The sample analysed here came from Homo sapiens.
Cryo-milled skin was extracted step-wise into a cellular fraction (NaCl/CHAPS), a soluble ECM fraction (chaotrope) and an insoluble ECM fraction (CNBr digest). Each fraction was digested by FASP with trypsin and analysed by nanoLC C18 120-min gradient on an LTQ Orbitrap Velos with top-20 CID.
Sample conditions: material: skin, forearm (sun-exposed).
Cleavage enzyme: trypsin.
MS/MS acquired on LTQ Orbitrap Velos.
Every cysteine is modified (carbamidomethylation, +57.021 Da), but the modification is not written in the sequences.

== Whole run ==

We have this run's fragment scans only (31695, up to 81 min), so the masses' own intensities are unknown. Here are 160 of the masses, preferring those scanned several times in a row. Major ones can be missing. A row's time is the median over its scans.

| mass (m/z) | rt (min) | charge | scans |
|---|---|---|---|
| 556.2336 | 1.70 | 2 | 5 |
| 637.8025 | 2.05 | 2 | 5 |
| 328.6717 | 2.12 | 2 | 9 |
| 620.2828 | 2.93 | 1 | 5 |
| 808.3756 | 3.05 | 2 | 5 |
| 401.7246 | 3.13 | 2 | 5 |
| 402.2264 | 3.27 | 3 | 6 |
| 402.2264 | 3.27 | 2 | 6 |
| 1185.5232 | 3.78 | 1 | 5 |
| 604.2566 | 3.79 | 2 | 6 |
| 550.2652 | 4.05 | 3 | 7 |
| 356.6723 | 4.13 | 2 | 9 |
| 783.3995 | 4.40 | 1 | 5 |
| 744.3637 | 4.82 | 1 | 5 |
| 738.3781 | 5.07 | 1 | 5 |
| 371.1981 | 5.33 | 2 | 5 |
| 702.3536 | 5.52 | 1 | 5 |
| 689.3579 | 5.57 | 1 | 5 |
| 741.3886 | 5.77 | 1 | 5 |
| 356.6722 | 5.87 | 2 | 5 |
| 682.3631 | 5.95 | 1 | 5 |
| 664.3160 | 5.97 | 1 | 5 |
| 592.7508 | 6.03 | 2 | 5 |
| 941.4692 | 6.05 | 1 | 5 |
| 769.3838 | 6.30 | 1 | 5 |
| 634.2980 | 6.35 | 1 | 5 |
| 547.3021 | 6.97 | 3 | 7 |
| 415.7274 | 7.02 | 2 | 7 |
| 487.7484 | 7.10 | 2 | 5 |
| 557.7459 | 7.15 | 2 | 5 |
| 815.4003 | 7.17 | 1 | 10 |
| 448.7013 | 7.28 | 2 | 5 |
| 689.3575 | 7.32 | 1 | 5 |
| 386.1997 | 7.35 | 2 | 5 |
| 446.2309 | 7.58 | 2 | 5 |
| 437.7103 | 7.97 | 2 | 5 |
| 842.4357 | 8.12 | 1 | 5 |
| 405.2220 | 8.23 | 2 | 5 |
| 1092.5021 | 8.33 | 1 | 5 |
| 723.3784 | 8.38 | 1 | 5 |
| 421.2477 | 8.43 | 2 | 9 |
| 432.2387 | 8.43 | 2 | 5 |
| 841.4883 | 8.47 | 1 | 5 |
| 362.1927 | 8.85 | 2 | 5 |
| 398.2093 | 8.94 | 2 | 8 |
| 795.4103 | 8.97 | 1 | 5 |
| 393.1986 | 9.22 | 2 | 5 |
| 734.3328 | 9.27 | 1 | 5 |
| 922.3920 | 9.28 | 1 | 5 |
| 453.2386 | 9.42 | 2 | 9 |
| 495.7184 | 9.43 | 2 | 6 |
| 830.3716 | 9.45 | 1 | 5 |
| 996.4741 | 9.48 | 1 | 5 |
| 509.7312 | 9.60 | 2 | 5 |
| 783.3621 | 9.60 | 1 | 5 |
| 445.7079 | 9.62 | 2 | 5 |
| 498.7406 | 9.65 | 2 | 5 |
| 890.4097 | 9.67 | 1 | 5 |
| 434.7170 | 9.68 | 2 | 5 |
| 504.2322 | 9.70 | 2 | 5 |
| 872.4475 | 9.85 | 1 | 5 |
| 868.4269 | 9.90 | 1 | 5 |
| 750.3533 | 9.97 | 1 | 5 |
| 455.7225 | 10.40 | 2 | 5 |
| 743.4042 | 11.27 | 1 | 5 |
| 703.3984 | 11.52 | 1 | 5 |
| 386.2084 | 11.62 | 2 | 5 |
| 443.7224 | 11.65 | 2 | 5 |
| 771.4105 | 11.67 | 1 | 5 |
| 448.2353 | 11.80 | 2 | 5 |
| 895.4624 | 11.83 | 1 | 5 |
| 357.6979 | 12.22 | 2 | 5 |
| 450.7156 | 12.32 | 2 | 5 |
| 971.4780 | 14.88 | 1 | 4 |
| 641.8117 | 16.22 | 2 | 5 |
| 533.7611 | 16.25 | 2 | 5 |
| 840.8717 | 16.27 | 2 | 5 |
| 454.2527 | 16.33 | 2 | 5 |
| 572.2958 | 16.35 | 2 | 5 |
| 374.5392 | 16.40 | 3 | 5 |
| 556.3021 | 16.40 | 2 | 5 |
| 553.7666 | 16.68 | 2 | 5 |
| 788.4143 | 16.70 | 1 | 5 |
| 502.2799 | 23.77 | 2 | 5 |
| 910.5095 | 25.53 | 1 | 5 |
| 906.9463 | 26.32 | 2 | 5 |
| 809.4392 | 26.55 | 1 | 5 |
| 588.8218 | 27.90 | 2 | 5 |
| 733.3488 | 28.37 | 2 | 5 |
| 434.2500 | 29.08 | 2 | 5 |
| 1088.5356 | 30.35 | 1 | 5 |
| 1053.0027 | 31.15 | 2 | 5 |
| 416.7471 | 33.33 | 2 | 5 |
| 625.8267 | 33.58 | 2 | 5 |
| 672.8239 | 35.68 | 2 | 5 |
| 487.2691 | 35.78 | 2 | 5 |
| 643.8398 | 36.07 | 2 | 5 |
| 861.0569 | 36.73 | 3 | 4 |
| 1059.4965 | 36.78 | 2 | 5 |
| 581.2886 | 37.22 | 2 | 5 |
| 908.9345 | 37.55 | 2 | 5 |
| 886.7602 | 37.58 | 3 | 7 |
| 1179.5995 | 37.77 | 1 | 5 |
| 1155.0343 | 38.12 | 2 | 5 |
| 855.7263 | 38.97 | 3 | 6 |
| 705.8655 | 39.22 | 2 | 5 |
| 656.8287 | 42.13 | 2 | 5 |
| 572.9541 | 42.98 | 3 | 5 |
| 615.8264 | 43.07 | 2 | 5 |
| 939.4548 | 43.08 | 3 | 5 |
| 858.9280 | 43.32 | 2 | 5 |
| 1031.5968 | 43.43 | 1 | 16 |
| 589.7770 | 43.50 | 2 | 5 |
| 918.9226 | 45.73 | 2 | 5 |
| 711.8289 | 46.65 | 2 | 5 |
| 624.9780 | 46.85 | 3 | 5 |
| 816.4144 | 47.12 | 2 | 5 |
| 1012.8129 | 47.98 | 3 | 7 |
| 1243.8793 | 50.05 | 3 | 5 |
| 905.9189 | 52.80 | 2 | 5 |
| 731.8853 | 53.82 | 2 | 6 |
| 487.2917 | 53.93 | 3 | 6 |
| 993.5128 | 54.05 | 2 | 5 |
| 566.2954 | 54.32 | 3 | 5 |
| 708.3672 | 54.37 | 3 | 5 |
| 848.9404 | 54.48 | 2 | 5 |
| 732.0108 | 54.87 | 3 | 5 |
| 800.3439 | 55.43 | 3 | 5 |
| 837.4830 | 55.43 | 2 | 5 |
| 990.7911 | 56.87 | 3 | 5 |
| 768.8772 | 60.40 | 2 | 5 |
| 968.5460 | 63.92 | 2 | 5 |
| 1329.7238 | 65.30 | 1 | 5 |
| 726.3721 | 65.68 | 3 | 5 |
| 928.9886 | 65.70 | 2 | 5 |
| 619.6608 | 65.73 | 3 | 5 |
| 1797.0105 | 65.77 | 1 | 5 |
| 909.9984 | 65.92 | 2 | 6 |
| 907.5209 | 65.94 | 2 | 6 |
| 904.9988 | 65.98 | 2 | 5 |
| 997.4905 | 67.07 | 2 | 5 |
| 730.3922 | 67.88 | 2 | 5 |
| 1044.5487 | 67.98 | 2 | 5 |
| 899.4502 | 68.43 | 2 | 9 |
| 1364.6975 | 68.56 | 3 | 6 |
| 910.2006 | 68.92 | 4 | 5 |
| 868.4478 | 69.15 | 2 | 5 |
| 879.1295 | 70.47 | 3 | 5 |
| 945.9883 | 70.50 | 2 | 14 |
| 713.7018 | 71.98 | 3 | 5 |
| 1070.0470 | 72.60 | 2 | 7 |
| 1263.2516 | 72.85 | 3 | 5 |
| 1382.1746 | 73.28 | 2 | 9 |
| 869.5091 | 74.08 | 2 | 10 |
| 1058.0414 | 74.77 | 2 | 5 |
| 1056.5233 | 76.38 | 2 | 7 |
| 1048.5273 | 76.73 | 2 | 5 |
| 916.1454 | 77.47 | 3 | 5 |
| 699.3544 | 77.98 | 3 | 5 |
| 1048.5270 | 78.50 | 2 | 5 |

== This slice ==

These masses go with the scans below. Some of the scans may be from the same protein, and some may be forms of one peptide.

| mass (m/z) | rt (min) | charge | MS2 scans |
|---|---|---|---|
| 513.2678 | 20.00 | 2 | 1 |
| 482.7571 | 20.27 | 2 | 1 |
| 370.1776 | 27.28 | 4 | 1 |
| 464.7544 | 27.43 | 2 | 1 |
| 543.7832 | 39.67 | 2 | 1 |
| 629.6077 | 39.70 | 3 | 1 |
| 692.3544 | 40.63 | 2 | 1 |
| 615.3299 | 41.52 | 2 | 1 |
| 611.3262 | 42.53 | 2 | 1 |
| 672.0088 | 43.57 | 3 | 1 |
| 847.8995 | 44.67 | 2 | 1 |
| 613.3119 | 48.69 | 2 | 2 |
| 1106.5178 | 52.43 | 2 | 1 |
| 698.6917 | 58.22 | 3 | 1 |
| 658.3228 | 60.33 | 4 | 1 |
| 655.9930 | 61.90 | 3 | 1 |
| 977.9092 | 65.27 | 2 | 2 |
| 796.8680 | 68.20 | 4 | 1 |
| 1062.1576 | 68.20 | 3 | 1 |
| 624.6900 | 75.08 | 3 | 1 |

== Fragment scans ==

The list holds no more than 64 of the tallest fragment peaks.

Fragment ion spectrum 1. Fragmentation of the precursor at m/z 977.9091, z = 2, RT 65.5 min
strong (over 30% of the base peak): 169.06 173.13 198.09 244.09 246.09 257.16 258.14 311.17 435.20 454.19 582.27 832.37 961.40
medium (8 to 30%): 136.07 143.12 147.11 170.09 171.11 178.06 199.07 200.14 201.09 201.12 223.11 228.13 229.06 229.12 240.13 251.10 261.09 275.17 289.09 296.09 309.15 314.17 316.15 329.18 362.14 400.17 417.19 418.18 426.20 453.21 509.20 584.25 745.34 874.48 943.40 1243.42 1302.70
Interpreted peaks: 136.07 -> immonium Y, 143.12 -> internal GL-CO, 147.11 -> y1, 169.06 -> b2-H2O, 171.11 -> internal GL, 200.14 -> internal LN-CO, 223.11 -> internal SY-CO, 228.13 -> internal LN, 244.09 -> b3, 246.09 -> internal NM, 251.10 -> internal SY, 257.16 -> y2-H2O, 258.14 -> y2-NH3, 261.09 -> internal ME, 275.17 -> y2, 289.09 -> internal CQ, 417.19 -> y3-H2O, 418.18 -> y3-NH3, 435.20 -> y3, 453.21 -> b5-H2O, 454.19 -> b5-NH3, 582.27 -> y4, 584.25 -> b6-H2O, 745.34 -> y5, 832.37 -> y6, 943.40 -> y7-H2O, 961.40 -> y7
Putative peptide: EGGLNMNFMESYFCQK
Match probability: 99%

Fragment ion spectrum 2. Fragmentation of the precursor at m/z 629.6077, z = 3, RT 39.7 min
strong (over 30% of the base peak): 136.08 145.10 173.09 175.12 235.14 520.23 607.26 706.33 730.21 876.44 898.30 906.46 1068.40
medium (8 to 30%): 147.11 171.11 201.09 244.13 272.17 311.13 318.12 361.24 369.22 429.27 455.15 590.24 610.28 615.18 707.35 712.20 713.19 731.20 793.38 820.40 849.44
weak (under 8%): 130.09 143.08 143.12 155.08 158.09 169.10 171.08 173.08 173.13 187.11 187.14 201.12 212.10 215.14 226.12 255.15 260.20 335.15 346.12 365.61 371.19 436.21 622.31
Interpreted peaks: 158.09 -> y1-NH3, 175.12 -> y1, 226.12 -> internal VSG-H2O, 244.13 -> internal VSG, 318.12 -> y2-NH3, 335.15 -> y2, 346.12 -> internal GQC, 365.61 -> b6²⁺, 455.15 -> internal DSHD, 520.23 -> y4, 590.24 -> y5-NH3, 607.26 -> y5, 615.18 -> b5, 706.33 -> y6, 712.20 -> b6-H2O, 730.21 -> b6, 876.44 -> y8, 898.30 -> b8, 1068.40 -> b10
Putative peptide: CDSHDDPALGLVSGQCR
Match probability: 99%

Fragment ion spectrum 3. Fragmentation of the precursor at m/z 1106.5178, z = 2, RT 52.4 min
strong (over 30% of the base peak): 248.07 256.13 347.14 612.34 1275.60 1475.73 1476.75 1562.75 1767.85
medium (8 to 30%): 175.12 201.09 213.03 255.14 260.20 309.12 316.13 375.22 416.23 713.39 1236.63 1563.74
Interpreted peaks: 175.12 -> y1, 248.07 -> b2, 255.14 -> y2-NH3, 347.14 -> b3, 416.23 -> y4, 612.34 -> y6, 713.39 -> y7, 1275.60 -> y12, 1475.73 -> y14, 1562.75 -> y15
Putative peptide: SCVVGFSSLSSCEVTPVGSPR
Match probability: 90%

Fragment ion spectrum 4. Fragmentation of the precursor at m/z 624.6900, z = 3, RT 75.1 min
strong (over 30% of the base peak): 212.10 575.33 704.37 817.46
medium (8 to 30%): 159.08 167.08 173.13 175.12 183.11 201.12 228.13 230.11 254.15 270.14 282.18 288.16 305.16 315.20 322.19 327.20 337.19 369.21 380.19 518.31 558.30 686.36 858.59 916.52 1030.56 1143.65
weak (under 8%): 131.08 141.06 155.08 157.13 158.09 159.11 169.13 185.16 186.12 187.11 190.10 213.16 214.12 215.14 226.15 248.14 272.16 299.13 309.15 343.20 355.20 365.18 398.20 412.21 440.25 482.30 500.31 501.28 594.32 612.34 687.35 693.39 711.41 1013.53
Interpreted peaks: 131.08 -> a2, 141.06 -> b2-H2O, 155.08 -> internal GP, 158.09 -> y1-NH3, 159.08 -> b2, 159.11 -> internal SV-CO, 173.13 -> internal IS-CO, 175.12 -> y1, 183.11 -> internal IS-H2O, 185.16 -> internal VL-CO, 186.12 -> internal NV-CO, 187.11 -> internal SV, 201.12 -> internal IS, 212.10 -> b3-H2O, 213.16 -> internal VL, 214.12 -> internal NV, 228.13 -> internal LN, 230.11 -> b3, 254.15 -> internal GPV, 270.14 -> internal SVT-H2O, 272.16 -> internal SAI, 288.16 -> internal SVT, 305.16 -> y2-NH3, 315.20 -> a4, 322.19 -> y2, 327.20 -> internal VLN, 343.20 -> b4, 412.21 -> b5-H2O, 501.28 -> y4-NH3, 518.31 -> y4, 558.30 -> y5-NH3, 575.33 -> y5, 612.34 -> b7-H2O, 686.36 -> y6-H2O, 687.35 -> y6-NH3, 704.37 -> y6, 711.41 -> b8-H2O, 817.46 -> y7, 916.52 -> y8, 1030.56 -> y9, 1143.65 -> y10
Putative peptide: ASAISVTVLNVIEGPVFR
Match probability: 99%

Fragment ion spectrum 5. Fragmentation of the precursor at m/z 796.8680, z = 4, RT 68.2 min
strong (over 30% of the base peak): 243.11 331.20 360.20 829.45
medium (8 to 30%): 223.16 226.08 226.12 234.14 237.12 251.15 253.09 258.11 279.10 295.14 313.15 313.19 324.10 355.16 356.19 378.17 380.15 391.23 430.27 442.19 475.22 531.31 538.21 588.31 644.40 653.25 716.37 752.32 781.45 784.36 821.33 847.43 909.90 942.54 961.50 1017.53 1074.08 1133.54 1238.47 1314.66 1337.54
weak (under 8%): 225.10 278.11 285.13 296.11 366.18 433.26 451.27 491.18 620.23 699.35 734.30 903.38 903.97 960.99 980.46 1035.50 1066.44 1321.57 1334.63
Interpreted peaks: 234.14 -> y2, 295.14 -> b3-H2O, 313.15 -> b3, 313.19 -> y3-H2O, 331.20 -> y3, 355.16 -> internal PQE, 366.18 -> internal DHL, 378.17 -> internal YDV, 380.15 -> internal TYD, 391.23 -> y7²⁺, 430.27 -> y4, 442.19 -> b4, 451.27 -> internal HLTV, 531.31 -> y5, 644.40 -> y6, 734.30 -> internal PQETYD, 781.45 -> y7, 821.33 -> b7, 903.38 -> b8-NH3, 1066.44 -> b9-NH3, 1314.66 -> y12
Putative peptide: SPQETYDVYCYVDHLDGDVFHLTVPSK
Match probability: 90%

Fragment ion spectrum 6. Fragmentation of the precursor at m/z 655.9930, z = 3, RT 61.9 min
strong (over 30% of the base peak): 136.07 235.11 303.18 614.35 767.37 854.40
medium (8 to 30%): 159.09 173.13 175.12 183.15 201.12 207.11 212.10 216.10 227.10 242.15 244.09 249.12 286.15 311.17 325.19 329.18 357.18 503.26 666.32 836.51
Interpreted peaks: 136.07 -> immonium Y, 159.09 -> immonium W, 173.13 -> internal IS-CO, 175.12 -> y1, 201.12 -> internal IS, 207.11 -> internal YA-CO, 216.10 -> internal SQ, 235.11 -> internal YA, 242.15 -> b2, 244.09 -> internal NE, 286.15 -> y2-NH3, 303.18 -> y2, 311.17 -> internal SQI-H2O, 329.18 -> internal SQI, 357.18 -> internal NEI, 503.26 -> y4, 666.32 -> y5, 767.37 -> y6, 854.40 -> y7
Putative peptide: LQNEIWSQISTYAEQR
Match probability: 90%

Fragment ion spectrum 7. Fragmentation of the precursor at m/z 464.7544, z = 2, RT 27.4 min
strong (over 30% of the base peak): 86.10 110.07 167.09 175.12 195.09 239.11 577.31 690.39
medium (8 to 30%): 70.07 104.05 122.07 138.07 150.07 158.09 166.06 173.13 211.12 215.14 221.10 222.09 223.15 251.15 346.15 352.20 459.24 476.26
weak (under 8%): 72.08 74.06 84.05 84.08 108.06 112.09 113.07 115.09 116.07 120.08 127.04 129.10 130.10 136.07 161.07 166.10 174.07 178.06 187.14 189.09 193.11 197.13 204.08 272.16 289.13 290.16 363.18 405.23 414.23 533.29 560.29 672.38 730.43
Interpreted peaks: 74.06 -> a1, 86.10 -> immonium L/I, 104.05 -> immonium M, 110.07 -> immonium H, 112.09 -> immonium R-NH3, 158.09 -> y1-NH3, 175.12 -> y1, 187.14 -> internal LT-CO, 197.13 -> internal LT-H2O, 211.12 -> a2, 215.14 -> internal LT, 221.10 -> b2-H2O, 223.15 -> internal HL-CO, 239.11 -> b2, 251.15 -> internal HL, 272.16 -> internal TIG, 289.13 -> y2-NH3, 346.15 -> y3-NH3, 352.20 -> b3, 363.18 -> y3, 405.23 -> y7-H2O²⁺, 414.23 -> y7²⁺, 459.24 -> y4-NH3, 476.26 -> y4, 560.29 -> y5-NH3, 577.31 -> y5, 672.38 -> y6-H2O, 690.39 -> y6
Putative peptide: THLTIGMR
Match probability: 99%

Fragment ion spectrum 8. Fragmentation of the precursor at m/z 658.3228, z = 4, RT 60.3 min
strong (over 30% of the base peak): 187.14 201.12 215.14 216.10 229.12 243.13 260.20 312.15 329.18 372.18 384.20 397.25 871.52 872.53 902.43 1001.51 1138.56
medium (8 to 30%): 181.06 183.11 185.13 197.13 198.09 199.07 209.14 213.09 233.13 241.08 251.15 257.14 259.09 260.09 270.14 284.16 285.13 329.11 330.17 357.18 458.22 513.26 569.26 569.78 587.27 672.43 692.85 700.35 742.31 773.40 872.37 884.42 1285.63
Interpreted peaks: 183.11 -> internal IS-H2O, 198.09 -> b2-H2O, 199.07 -> b2-NH3, 201.12 -> internal IS, 215.14 -> internal LE-CO, 216.10 -> b2, 229.12 -> internal VE, 241.08 -> internal EE-H2O, 243.13 -> internal LE, 251.15 -> internal HL, 257.14 -> internal FH-CO, 259.09 -> internal EE, 260.09 -> internal SGD, 260.20 -> y2, 285.13 -> internal FH, 312.15 -> b3-NH3, 329.18 -> b3, 330.17 -> internal EIS, 372.18 -> internal LEE, 384.20 -> internal VFH, 397.25 -> y3, 458.22 -> b4, 569.26 -> b5-H2O, 569.78 -> y9²⁺, 587.27 -> b5, 692.85 -> y11²⁺, 700.35 -> b6, 773.40 -> y6, 884.42 -> y7-H2O, 902.43 -> y7, 1001.51 -> y8, 1138.56 -> y9, 1285.63 -> y10
Putative peptide: SQLEEISGDSSLVFHVENFDHLK
Match probability: 99%

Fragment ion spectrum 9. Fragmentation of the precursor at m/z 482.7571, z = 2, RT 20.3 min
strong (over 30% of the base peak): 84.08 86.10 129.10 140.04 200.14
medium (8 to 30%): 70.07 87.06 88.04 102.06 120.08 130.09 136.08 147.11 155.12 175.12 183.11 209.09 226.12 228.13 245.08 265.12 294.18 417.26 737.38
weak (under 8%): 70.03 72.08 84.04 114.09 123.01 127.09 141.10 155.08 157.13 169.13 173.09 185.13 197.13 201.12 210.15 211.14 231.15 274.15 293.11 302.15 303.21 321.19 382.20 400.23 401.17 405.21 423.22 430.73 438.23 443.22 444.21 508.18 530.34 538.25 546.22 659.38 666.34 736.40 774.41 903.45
Interpreted peaks: 84.04 -> immonium E-H2O, 84.08 -> immonium K-NH3, 86.10 -> immonium L/I, 87.06 -> a1, 88.04 -> immonium D, 102.06 -> immonium E, 120.08 -> immonium F, 129.10 -> y1-H2O, 130.09 -> y1-NH3, 147.11 -> y1, 200.14 -> a2, 228.13 -> b2, 294.18 -> y2, 405.21 -> y3-H2O, 423.22 -> y3, 444.21 -> internal AKDE, 538.25 -> y4, 666.34 -> y5, 737.38 -> y6
Putative peptide: NIAKDEFK
Match probability: 99%

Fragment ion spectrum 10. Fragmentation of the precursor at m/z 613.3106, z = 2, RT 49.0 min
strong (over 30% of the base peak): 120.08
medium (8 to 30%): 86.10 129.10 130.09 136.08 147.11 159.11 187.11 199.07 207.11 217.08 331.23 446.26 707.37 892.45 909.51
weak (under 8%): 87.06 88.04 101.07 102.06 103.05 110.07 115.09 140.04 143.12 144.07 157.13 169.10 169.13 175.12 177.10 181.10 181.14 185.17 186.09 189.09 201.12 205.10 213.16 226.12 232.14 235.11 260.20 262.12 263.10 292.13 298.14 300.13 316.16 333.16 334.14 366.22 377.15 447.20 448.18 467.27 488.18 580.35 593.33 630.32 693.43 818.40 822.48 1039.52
Interpreted peaks: 86.10 -> immonium L/I, 87.06 -> immonium N, 88.04 -> immonium D, 101.07 -> immonium Q, 120.08 -> immonium F, 129.10 -> y1-H2O, 130.09 -> y1-NH3, 147.11 -> y1, 159.11 -> a2, 169.10 -> b2-H2O, 177.10 -> internal FG-CO, 186.09 -> internal GQ, 187.11 -> b2, 205.10 -> internal FG, 207.11 -> internal SF-CO, 235.11 -> internal SF, 260.20 -> y2, 262.12 -> internal NF, 263.10 -> internal FD, 292.13 -> internal SFG, 300.13 -> internal GQN, 316.16 -> b3-H2O, 331.23 -> y3, 333.16 -> internal FGQ, 334.14 -> internal FDA, 377.15 -> internal NFD, 446.26 -> y4, 447.20 -> internal FGQN, 448.18 -> internal NFDA, 593.33 -> y5, 707.37 -> y6, 818.40 -> y7-NH3, 892.45 -> y8, 1039.52 -> y9
Putative peptide: VSFGQNFDALK
Match probability: 99%

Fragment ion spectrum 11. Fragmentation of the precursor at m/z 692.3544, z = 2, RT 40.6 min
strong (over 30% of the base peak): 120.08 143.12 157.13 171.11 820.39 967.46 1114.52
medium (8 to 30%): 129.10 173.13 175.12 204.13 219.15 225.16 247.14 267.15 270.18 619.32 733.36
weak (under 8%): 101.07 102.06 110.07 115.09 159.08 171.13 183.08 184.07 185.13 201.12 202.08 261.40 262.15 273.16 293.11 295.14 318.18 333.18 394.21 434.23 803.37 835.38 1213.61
Interpreted peaks: 101.07 -> immonium Q, 120.08 -> immonium F, 143.12 -> a2, 159.08 -> internal AS, 171.11 -> b2, 175.12 -> y1, 184.07 -> internal SN-H2O, 202.08 -> internal SN, 219.15 -> internal VF-CO, 247.14 -> internal VF, 262.15 -> y2, 267.15 -> internal FF-CO, 270.18 -> b3, 295.14 -> internal FF, 318.18 -> internal AVF, 333.18 -> y3, 394.21 -> internal VFF, 434.23 -> y4, 619.32 -> y6, 733.36 -> y7, 803.37 -> y8-NH3, 820.39 -> y8, 967.46 -> y9, 1114.52 -> y10, 1213.61 -> y11
Putative peptide: VAVFFSNGQTASR
Match probability: 99%

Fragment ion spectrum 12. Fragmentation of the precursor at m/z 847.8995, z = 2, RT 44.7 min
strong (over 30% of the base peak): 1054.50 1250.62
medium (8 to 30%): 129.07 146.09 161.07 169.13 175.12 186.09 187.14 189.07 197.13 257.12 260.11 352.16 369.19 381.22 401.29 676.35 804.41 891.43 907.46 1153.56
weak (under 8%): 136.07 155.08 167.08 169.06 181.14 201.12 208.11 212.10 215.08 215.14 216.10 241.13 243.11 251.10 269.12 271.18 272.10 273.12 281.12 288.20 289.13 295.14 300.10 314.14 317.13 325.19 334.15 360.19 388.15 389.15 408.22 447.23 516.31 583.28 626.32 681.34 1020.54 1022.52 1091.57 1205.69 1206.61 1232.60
Interpreted peaks: 129.07 -> internal AG, 136.07 -> immonium Y, 161.07 -> a2, 169.13 -> internal PV-CO, 175.12 -> y1, 186.09 -> internal GQ, 189.07 -> b2, 197.13 -> internal PV, 216.10 -> internal SQ, 251.10 -> internal YS, 257.12 -> internal AGQ, 260.11 -> b3, 271.18 -> y2-NH3, 288.20 -> y2, 289.13 -> a4, 317.13 -> b4, 325.19 -> internal QPV, 360.19 -> internal PVY, 389.15 -> internal CDL, 401.29 -> y3, 516.31 -> y4, 676.35 -> y5, 804.41 -> y6, 891.43 -> y7, 1054.50 -> y8, 1153.56 -> y9, 1232.60 -> y10-H2O, 1250.62 -> y10
Putative peptide: GMAGQPVYSQCDLIR
Match probability: 99%

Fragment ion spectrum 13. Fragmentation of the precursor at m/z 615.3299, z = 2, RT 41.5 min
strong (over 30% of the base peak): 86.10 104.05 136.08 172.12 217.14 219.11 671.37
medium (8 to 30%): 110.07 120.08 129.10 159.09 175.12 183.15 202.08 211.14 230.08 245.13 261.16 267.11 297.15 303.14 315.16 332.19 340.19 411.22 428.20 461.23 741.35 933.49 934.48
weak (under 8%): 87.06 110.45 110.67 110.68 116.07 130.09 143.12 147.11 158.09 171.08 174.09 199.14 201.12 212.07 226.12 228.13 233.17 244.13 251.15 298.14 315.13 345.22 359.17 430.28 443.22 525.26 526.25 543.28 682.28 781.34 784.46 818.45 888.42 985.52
Interpreted peaks: 86.10 -> immonium L/I, 87.06 -> immonium N, 104.05 -> immonium M, 129.10 -> y1-H2O, 130.09 -> y1-NH3, 147.11 -> y1, 174.09 -> internal NS-CO, 183.15 -> internal LP-CO, 201.12 -> internal SL, 202.08 -> internal NS, 211.14 -> internal LP, 217.14 -> a2, 228.13 -> internal IN, 244.13 -> y2-NH3, 245.13 -> b2, 261.16 -> y2, 315.13 -> internal EAN, 315.16 -> y3-NH3, 332.19 -> y3, 340.19 -> internal PIE, 359.17 -> b3, 411.22 -> internal PIEA, 428.20 -> b4-H2O, 443.22 -> y4-H2O, 461.23 -> y4, 525.26 -> internal PIEAN, 671.37 -> y6, 784.46 -> y7, 985.52 -> y9
Putative peptide: MINSLPIEANK
Match probability: 99%

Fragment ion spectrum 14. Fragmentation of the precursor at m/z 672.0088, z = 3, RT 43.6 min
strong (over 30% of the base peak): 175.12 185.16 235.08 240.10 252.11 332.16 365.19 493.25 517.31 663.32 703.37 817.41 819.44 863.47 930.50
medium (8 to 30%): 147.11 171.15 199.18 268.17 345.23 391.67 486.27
Interpreted peaks: 175.12 -> y1, 235.08 -> b2-NH3, 252.11 -> b2, 332.16 -> b6-H2O²⁺, 345.23 -> y3, 365.19 -> b3, 493.25 -> b4, 517.31 -> y5, 663.32 -> b6-H2O, 703.37 -> y7, 817.41 -> y8, 930.50 -> y9
Putative peptide: NHIQTSFQQLNGEATIGR
Match probability: 99%

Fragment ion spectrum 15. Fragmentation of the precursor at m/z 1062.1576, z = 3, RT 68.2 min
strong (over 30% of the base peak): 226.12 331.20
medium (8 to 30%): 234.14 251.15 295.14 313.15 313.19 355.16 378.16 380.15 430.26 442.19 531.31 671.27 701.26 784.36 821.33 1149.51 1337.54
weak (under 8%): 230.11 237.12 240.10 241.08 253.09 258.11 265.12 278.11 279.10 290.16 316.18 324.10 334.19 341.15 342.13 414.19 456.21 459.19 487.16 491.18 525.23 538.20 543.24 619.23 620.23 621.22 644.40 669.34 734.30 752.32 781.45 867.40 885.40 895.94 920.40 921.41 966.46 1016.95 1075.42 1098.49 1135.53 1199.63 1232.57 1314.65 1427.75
Same neutral mass as scan 5, in a different charge state and at about the same time. Shared peaks include that scan's b7, y2, y3, y4, y5, y6, y7 and y12.
Interpreted peaks: 226.12 -> internal PQ, 230.11 -> internal QE-CO, 234.14 -> y2, 237.12 -> internal TY-CO, 240.10 -> internal QE-H2O, 251.15 -> internal HL, 253.09 -> internal DH, 258.11 -> internal QE, 265.12 -> internal TY, 279.10 -> internal YD, 295.14 -> b3-H2O, 313.15 -> b3, 313.19 -> y3-H2O, 324.10 -> internal YC, 331.20 -> y3, 355.16 -> internal PQE, 378.16 -> internal YDV, 380.15 -> internal TYD, 414.19 -> a4, 430.26 -> y4, 442.19 -> b4, 456.21 -> internal PQET, 487.16 -> internal YCY, 525.23 -> b5-H2O, 531.31 -> y5, 543.24 -> b5, 644.40 -> y6, 734.30 -> internal PQETYD, 781.45 -> y7, 821.33 -> b7, 920.40 -> b8, 1199.63 -> y11, 1314.65 -> y12, 1427.75 -> y13
Putative peptide: SPQETYDVYCYVDHLDGDVFHLTVPSK
Match probability: 99%

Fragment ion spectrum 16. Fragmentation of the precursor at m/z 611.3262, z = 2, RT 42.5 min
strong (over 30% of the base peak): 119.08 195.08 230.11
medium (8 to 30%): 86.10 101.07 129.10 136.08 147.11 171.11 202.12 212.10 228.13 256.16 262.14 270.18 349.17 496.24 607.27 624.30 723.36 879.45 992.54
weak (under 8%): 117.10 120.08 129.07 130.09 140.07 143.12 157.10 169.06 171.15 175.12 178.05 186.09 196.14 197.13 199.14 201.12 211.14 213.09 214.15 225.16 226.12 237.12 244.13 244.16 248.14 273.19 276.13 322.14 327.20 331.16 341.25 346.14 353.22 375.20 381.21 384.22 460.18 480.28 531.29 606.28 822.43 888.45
Interpreted peaks: 86.10 -> immonium L/I, 101.07 -> immonium Q, 120.08 -> immonium F, 129.10 -> y1-H2O, 130.09 -> y1-NH3, 143.12 -> internal IG-CO, 147.11 -> y1, 157.10 -> internal GV, 171.11 -> internal IG, 171.15 -> internal VV-CO, 199.14 -> internal VV, 202.12 -> a2, 212.10 -> b2-H2O, 213.09 -> b2-NH3, 228.13 -> internal VQ, 230.11 -> b2, 244.13 -> y2-H2O, 248.14 -> internal QF-CO, 256.16 -> internal GVV, 262.14 -> y2, 270.18 -> internal IGV, 276.13 -> internal QF, 327.20 -> internal VVQ, 331.16 -> y3-H2O, 349.17 -> y3, 375.20 -> internal VQF, 384.22 -> internal GVVQ, 496.24 -> y4, 606.28 -> y5-H2O, 607.27 -> y5-NH3, 624.30 -> y5, 723.36 -> y6, 822.43 -> y7, 879.45 -> y8, 992.54 -> y9
Putative peptide: TQIGVVQFSDK
Match probability: 99%

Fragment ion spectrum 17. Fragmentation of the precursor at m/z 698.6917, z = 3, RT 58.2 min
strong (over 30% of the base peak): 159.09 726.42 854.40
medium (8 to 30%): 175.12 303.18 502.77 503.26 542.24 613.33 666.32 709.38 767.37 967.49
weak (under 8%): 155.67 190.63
Compared with scan 6, this peptide measures about 128.10 Da heavier. Shared peaks include scan 6's y1, y2, y4, y5, y6 and y7.
Interpreted peaks: 159.09 -> immonium W, 175.12 -> y1, 303.18 -> y2, 503.26 -> y4, 613.33 -> b5, 666.32 -> y5, 726.42 -> b6, 767.37 -> y6, 854.40 -> y7, 967.49 -> y8
Putative peptide: KLQNEIWSQISTYAEQR
Match probability: 99%

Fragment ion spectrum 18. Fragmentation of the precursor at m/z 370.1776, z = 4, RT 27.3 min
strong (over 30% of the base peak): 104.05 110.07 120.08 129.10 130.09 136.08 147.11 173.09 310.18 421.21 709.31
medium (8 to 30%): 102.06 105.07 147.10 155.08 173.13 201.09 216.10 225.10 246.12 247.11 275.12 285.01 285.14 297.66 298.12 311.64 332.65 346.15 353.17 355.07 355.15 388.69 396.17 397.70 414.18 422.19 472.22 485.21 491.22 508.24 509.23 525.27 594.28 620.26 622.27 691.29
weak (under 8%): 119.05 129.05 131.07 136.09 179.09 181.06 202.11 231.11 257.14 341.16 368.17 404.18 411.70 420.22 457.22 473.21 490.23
Interpreted peaks: 102.06 -> immonium E, 104.05 -> immonium M, 110.07 -> immonium H, 120.08 -> immonium F, 129.10 -> y1-H2O, 130.09 -> y1-NH3, 136.08 -> immonium Y, 147.11 -> y1, 173.09 -> a2, 201.09 -> b2, 216.10 -> internal SQ, 225.10 -> internal HS, 257.14 -> internal FH-CO, 275.12 -> internal HH, 285.14 -> internal FH, 310.18 -> y2, 311.64 -> b5²⁺, 346.15 -> b6-H2O²⁺, 355.15 -> b6²⁺, 396.17 -> internal EFH-H2O, 411.70 -> b7²⁺, 414.18 -> internal EFH, 420.22 -> y3-H2O, 421.21 -> y3-NH3, 422.19 -> internal FHH, 485.21 -> b4, 508.24 -> y4-NH3, 525.27 -> y4, 594.28 -> a5, 622.27 -> b5, 691.29 -> b6-H2O, 709.31 -> b6
Putative peptide: AEFHHSIMSQYK
Match probability: 99%

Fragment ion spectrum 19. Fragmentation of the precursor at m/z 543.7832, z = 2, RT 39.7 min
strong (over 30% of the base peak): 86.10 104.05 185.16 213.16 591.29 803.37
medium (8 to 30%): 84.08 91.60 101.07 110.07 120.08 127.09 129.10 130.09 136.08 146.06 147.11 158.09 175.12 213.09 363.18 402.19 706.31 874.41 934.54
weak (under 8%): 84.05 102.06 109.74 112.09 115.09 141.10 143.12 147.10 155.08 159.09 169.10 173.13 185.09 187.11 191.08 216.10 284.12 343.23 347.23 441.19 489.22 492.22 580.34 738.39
Interpreted peaks: 84.05 -> immonium E-H2O, 86.10 -> immonium L/I, 102.06 -> immonium E, 104.05 -> immonium M, 112.09 -> immonium R-NH3, 141.10 -> internal AP-CO, 158.09 -> y1-NH3, 169.10 -> internal AP, 175.12 -> y1, 185.09 -> internal PD-CO, 185.16 -> a2, 213.09 -> internal PD, 213.16 -> b2, 284.12 -> internal APD, 363.18 -> y3, 402.19 -> y7²⁺, 441.19 -> internal PDVE, 492.22 -> y4, 591.29 -> y5, 706.31 -> y6, 803.37 -> y7, 874.41 -> y8
Putative peptide: LVAPDVEGMR
Match probability: 99%

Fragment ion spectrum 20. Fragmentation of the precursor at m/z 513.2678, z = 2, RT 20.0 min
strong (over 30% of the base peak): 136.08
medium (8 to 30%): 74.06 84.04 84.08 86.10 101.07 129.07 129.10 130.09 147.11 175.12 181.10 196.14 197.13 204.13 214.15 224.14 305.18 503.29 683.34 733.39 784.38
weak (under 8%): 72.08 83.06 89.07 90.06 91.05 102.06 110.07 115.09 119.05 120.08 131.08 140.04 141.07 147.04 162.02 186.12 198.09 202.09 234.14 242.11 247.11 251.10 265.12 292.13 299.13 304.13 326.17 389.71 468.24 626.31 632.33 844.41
Interpreted peaks: 74.06 -> immonium T, 84.04 -> immonium Q-NH3, 84.08 -> immonium K-NH3, 86.10 -> immonium L/I, 101.07 -> a1, 129.10 -> y1-H2O, 130.09 -> y1-NH3, 136.08 -> immonium Y, 147.11 -> y1, 186.12 -> y2-H2O, 204.13 -> y2, 214.15 -> a2, 224.14 -> b2-H2O, 247.11 -> internal TY-H2O, 265.12 -> internal TY, 305.18 -> y3, 326.17 -> b3-NH3, 468.24 -> y4, 626.31 -> y6, 683.34 -> y7, 784.38 -> y8
Putative peptide: QLTGGTYTGK
Match probability: 99%

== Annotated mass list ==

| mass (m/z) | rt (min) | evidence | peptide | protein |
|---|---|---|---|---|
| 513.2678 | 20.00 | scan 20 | QLTGGTYTGK | COL6A5 |
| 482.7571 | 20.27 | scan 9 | NIAKDEFK | COL6A5 |
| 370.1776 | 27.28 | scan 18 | AEFHHSIMSQYK | DSG1 |
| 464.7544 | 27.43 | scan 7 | THLTIGMR | COL6A5 |
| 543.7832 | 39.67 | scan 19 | LVAPDVEGMR | ZNF185 |
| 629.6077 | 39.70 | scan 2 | CDSHDDPALGLVSGQCR | LAMB2 |
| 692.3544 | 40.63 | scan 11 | VAVFFSNGQTASR | COL6A5 |
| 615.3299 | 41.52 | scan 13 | MINSLPIEANK | COL6A5 |
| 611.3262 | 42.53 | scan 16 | TQIGVVQFSDK | COL6A5 |
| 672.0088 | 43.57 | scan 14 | NHIQTSFQQLNGEATIGR | COL6A5 |
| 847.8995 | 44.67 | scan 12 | GMAGQPVYSQCDLIR | COL6A5 |
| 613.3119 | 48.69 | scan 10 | VSFGQNFDALK | COL6A5 |
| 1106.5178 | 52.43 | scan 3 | SCVVGFSSLSSCEVTPVGSPR | KRT80 (or a close relative) |
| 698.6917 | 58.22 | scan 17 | KLQNEIWSQISTYAEQR | COL6A5 |
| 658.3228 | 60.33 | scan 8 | SQLEEISGDSSLVFHVENFDHLK | COL6A5 |
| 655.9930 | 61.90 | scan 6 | LQNEIWSQISTYAEQR | COL6A5 |
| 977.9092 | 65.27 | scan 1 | EGGLNMNFMESYFCQK | DSG1 |
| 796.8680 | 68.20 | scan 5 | SPQETYDVYCYVDHLDGDVFHLTVPSK | VCAN |
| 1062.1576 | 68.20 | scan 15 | SPQETYDVYCYVDHLDGDVFHLTVPSK | VCAN |
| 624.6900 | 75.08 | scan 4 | ASAISVTVLNVIEGPVFR | DSG1 |

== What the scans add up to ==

- Scans 1, 4 and 18: 3 peptides of Desmoglein-1 (DSG1, Q02413). These scans cover residues 355-366, 369-386 and 686-701 of its 1049 residues.
- Scans 6, 7, 8, 9, 10, 11, 12, 13, 14, 16, 17 and 20: 12 peptides of Collagen alpha-5(VI) chain (COL6A5, A8TX70). These scans cover residues 56-66, 412-428, 514-523, 596-606, 665-675, 769-791, 1361-1368, 1725-1739, 1867-1879, 1973-1980 and 2043-2060 of its 2615 residues.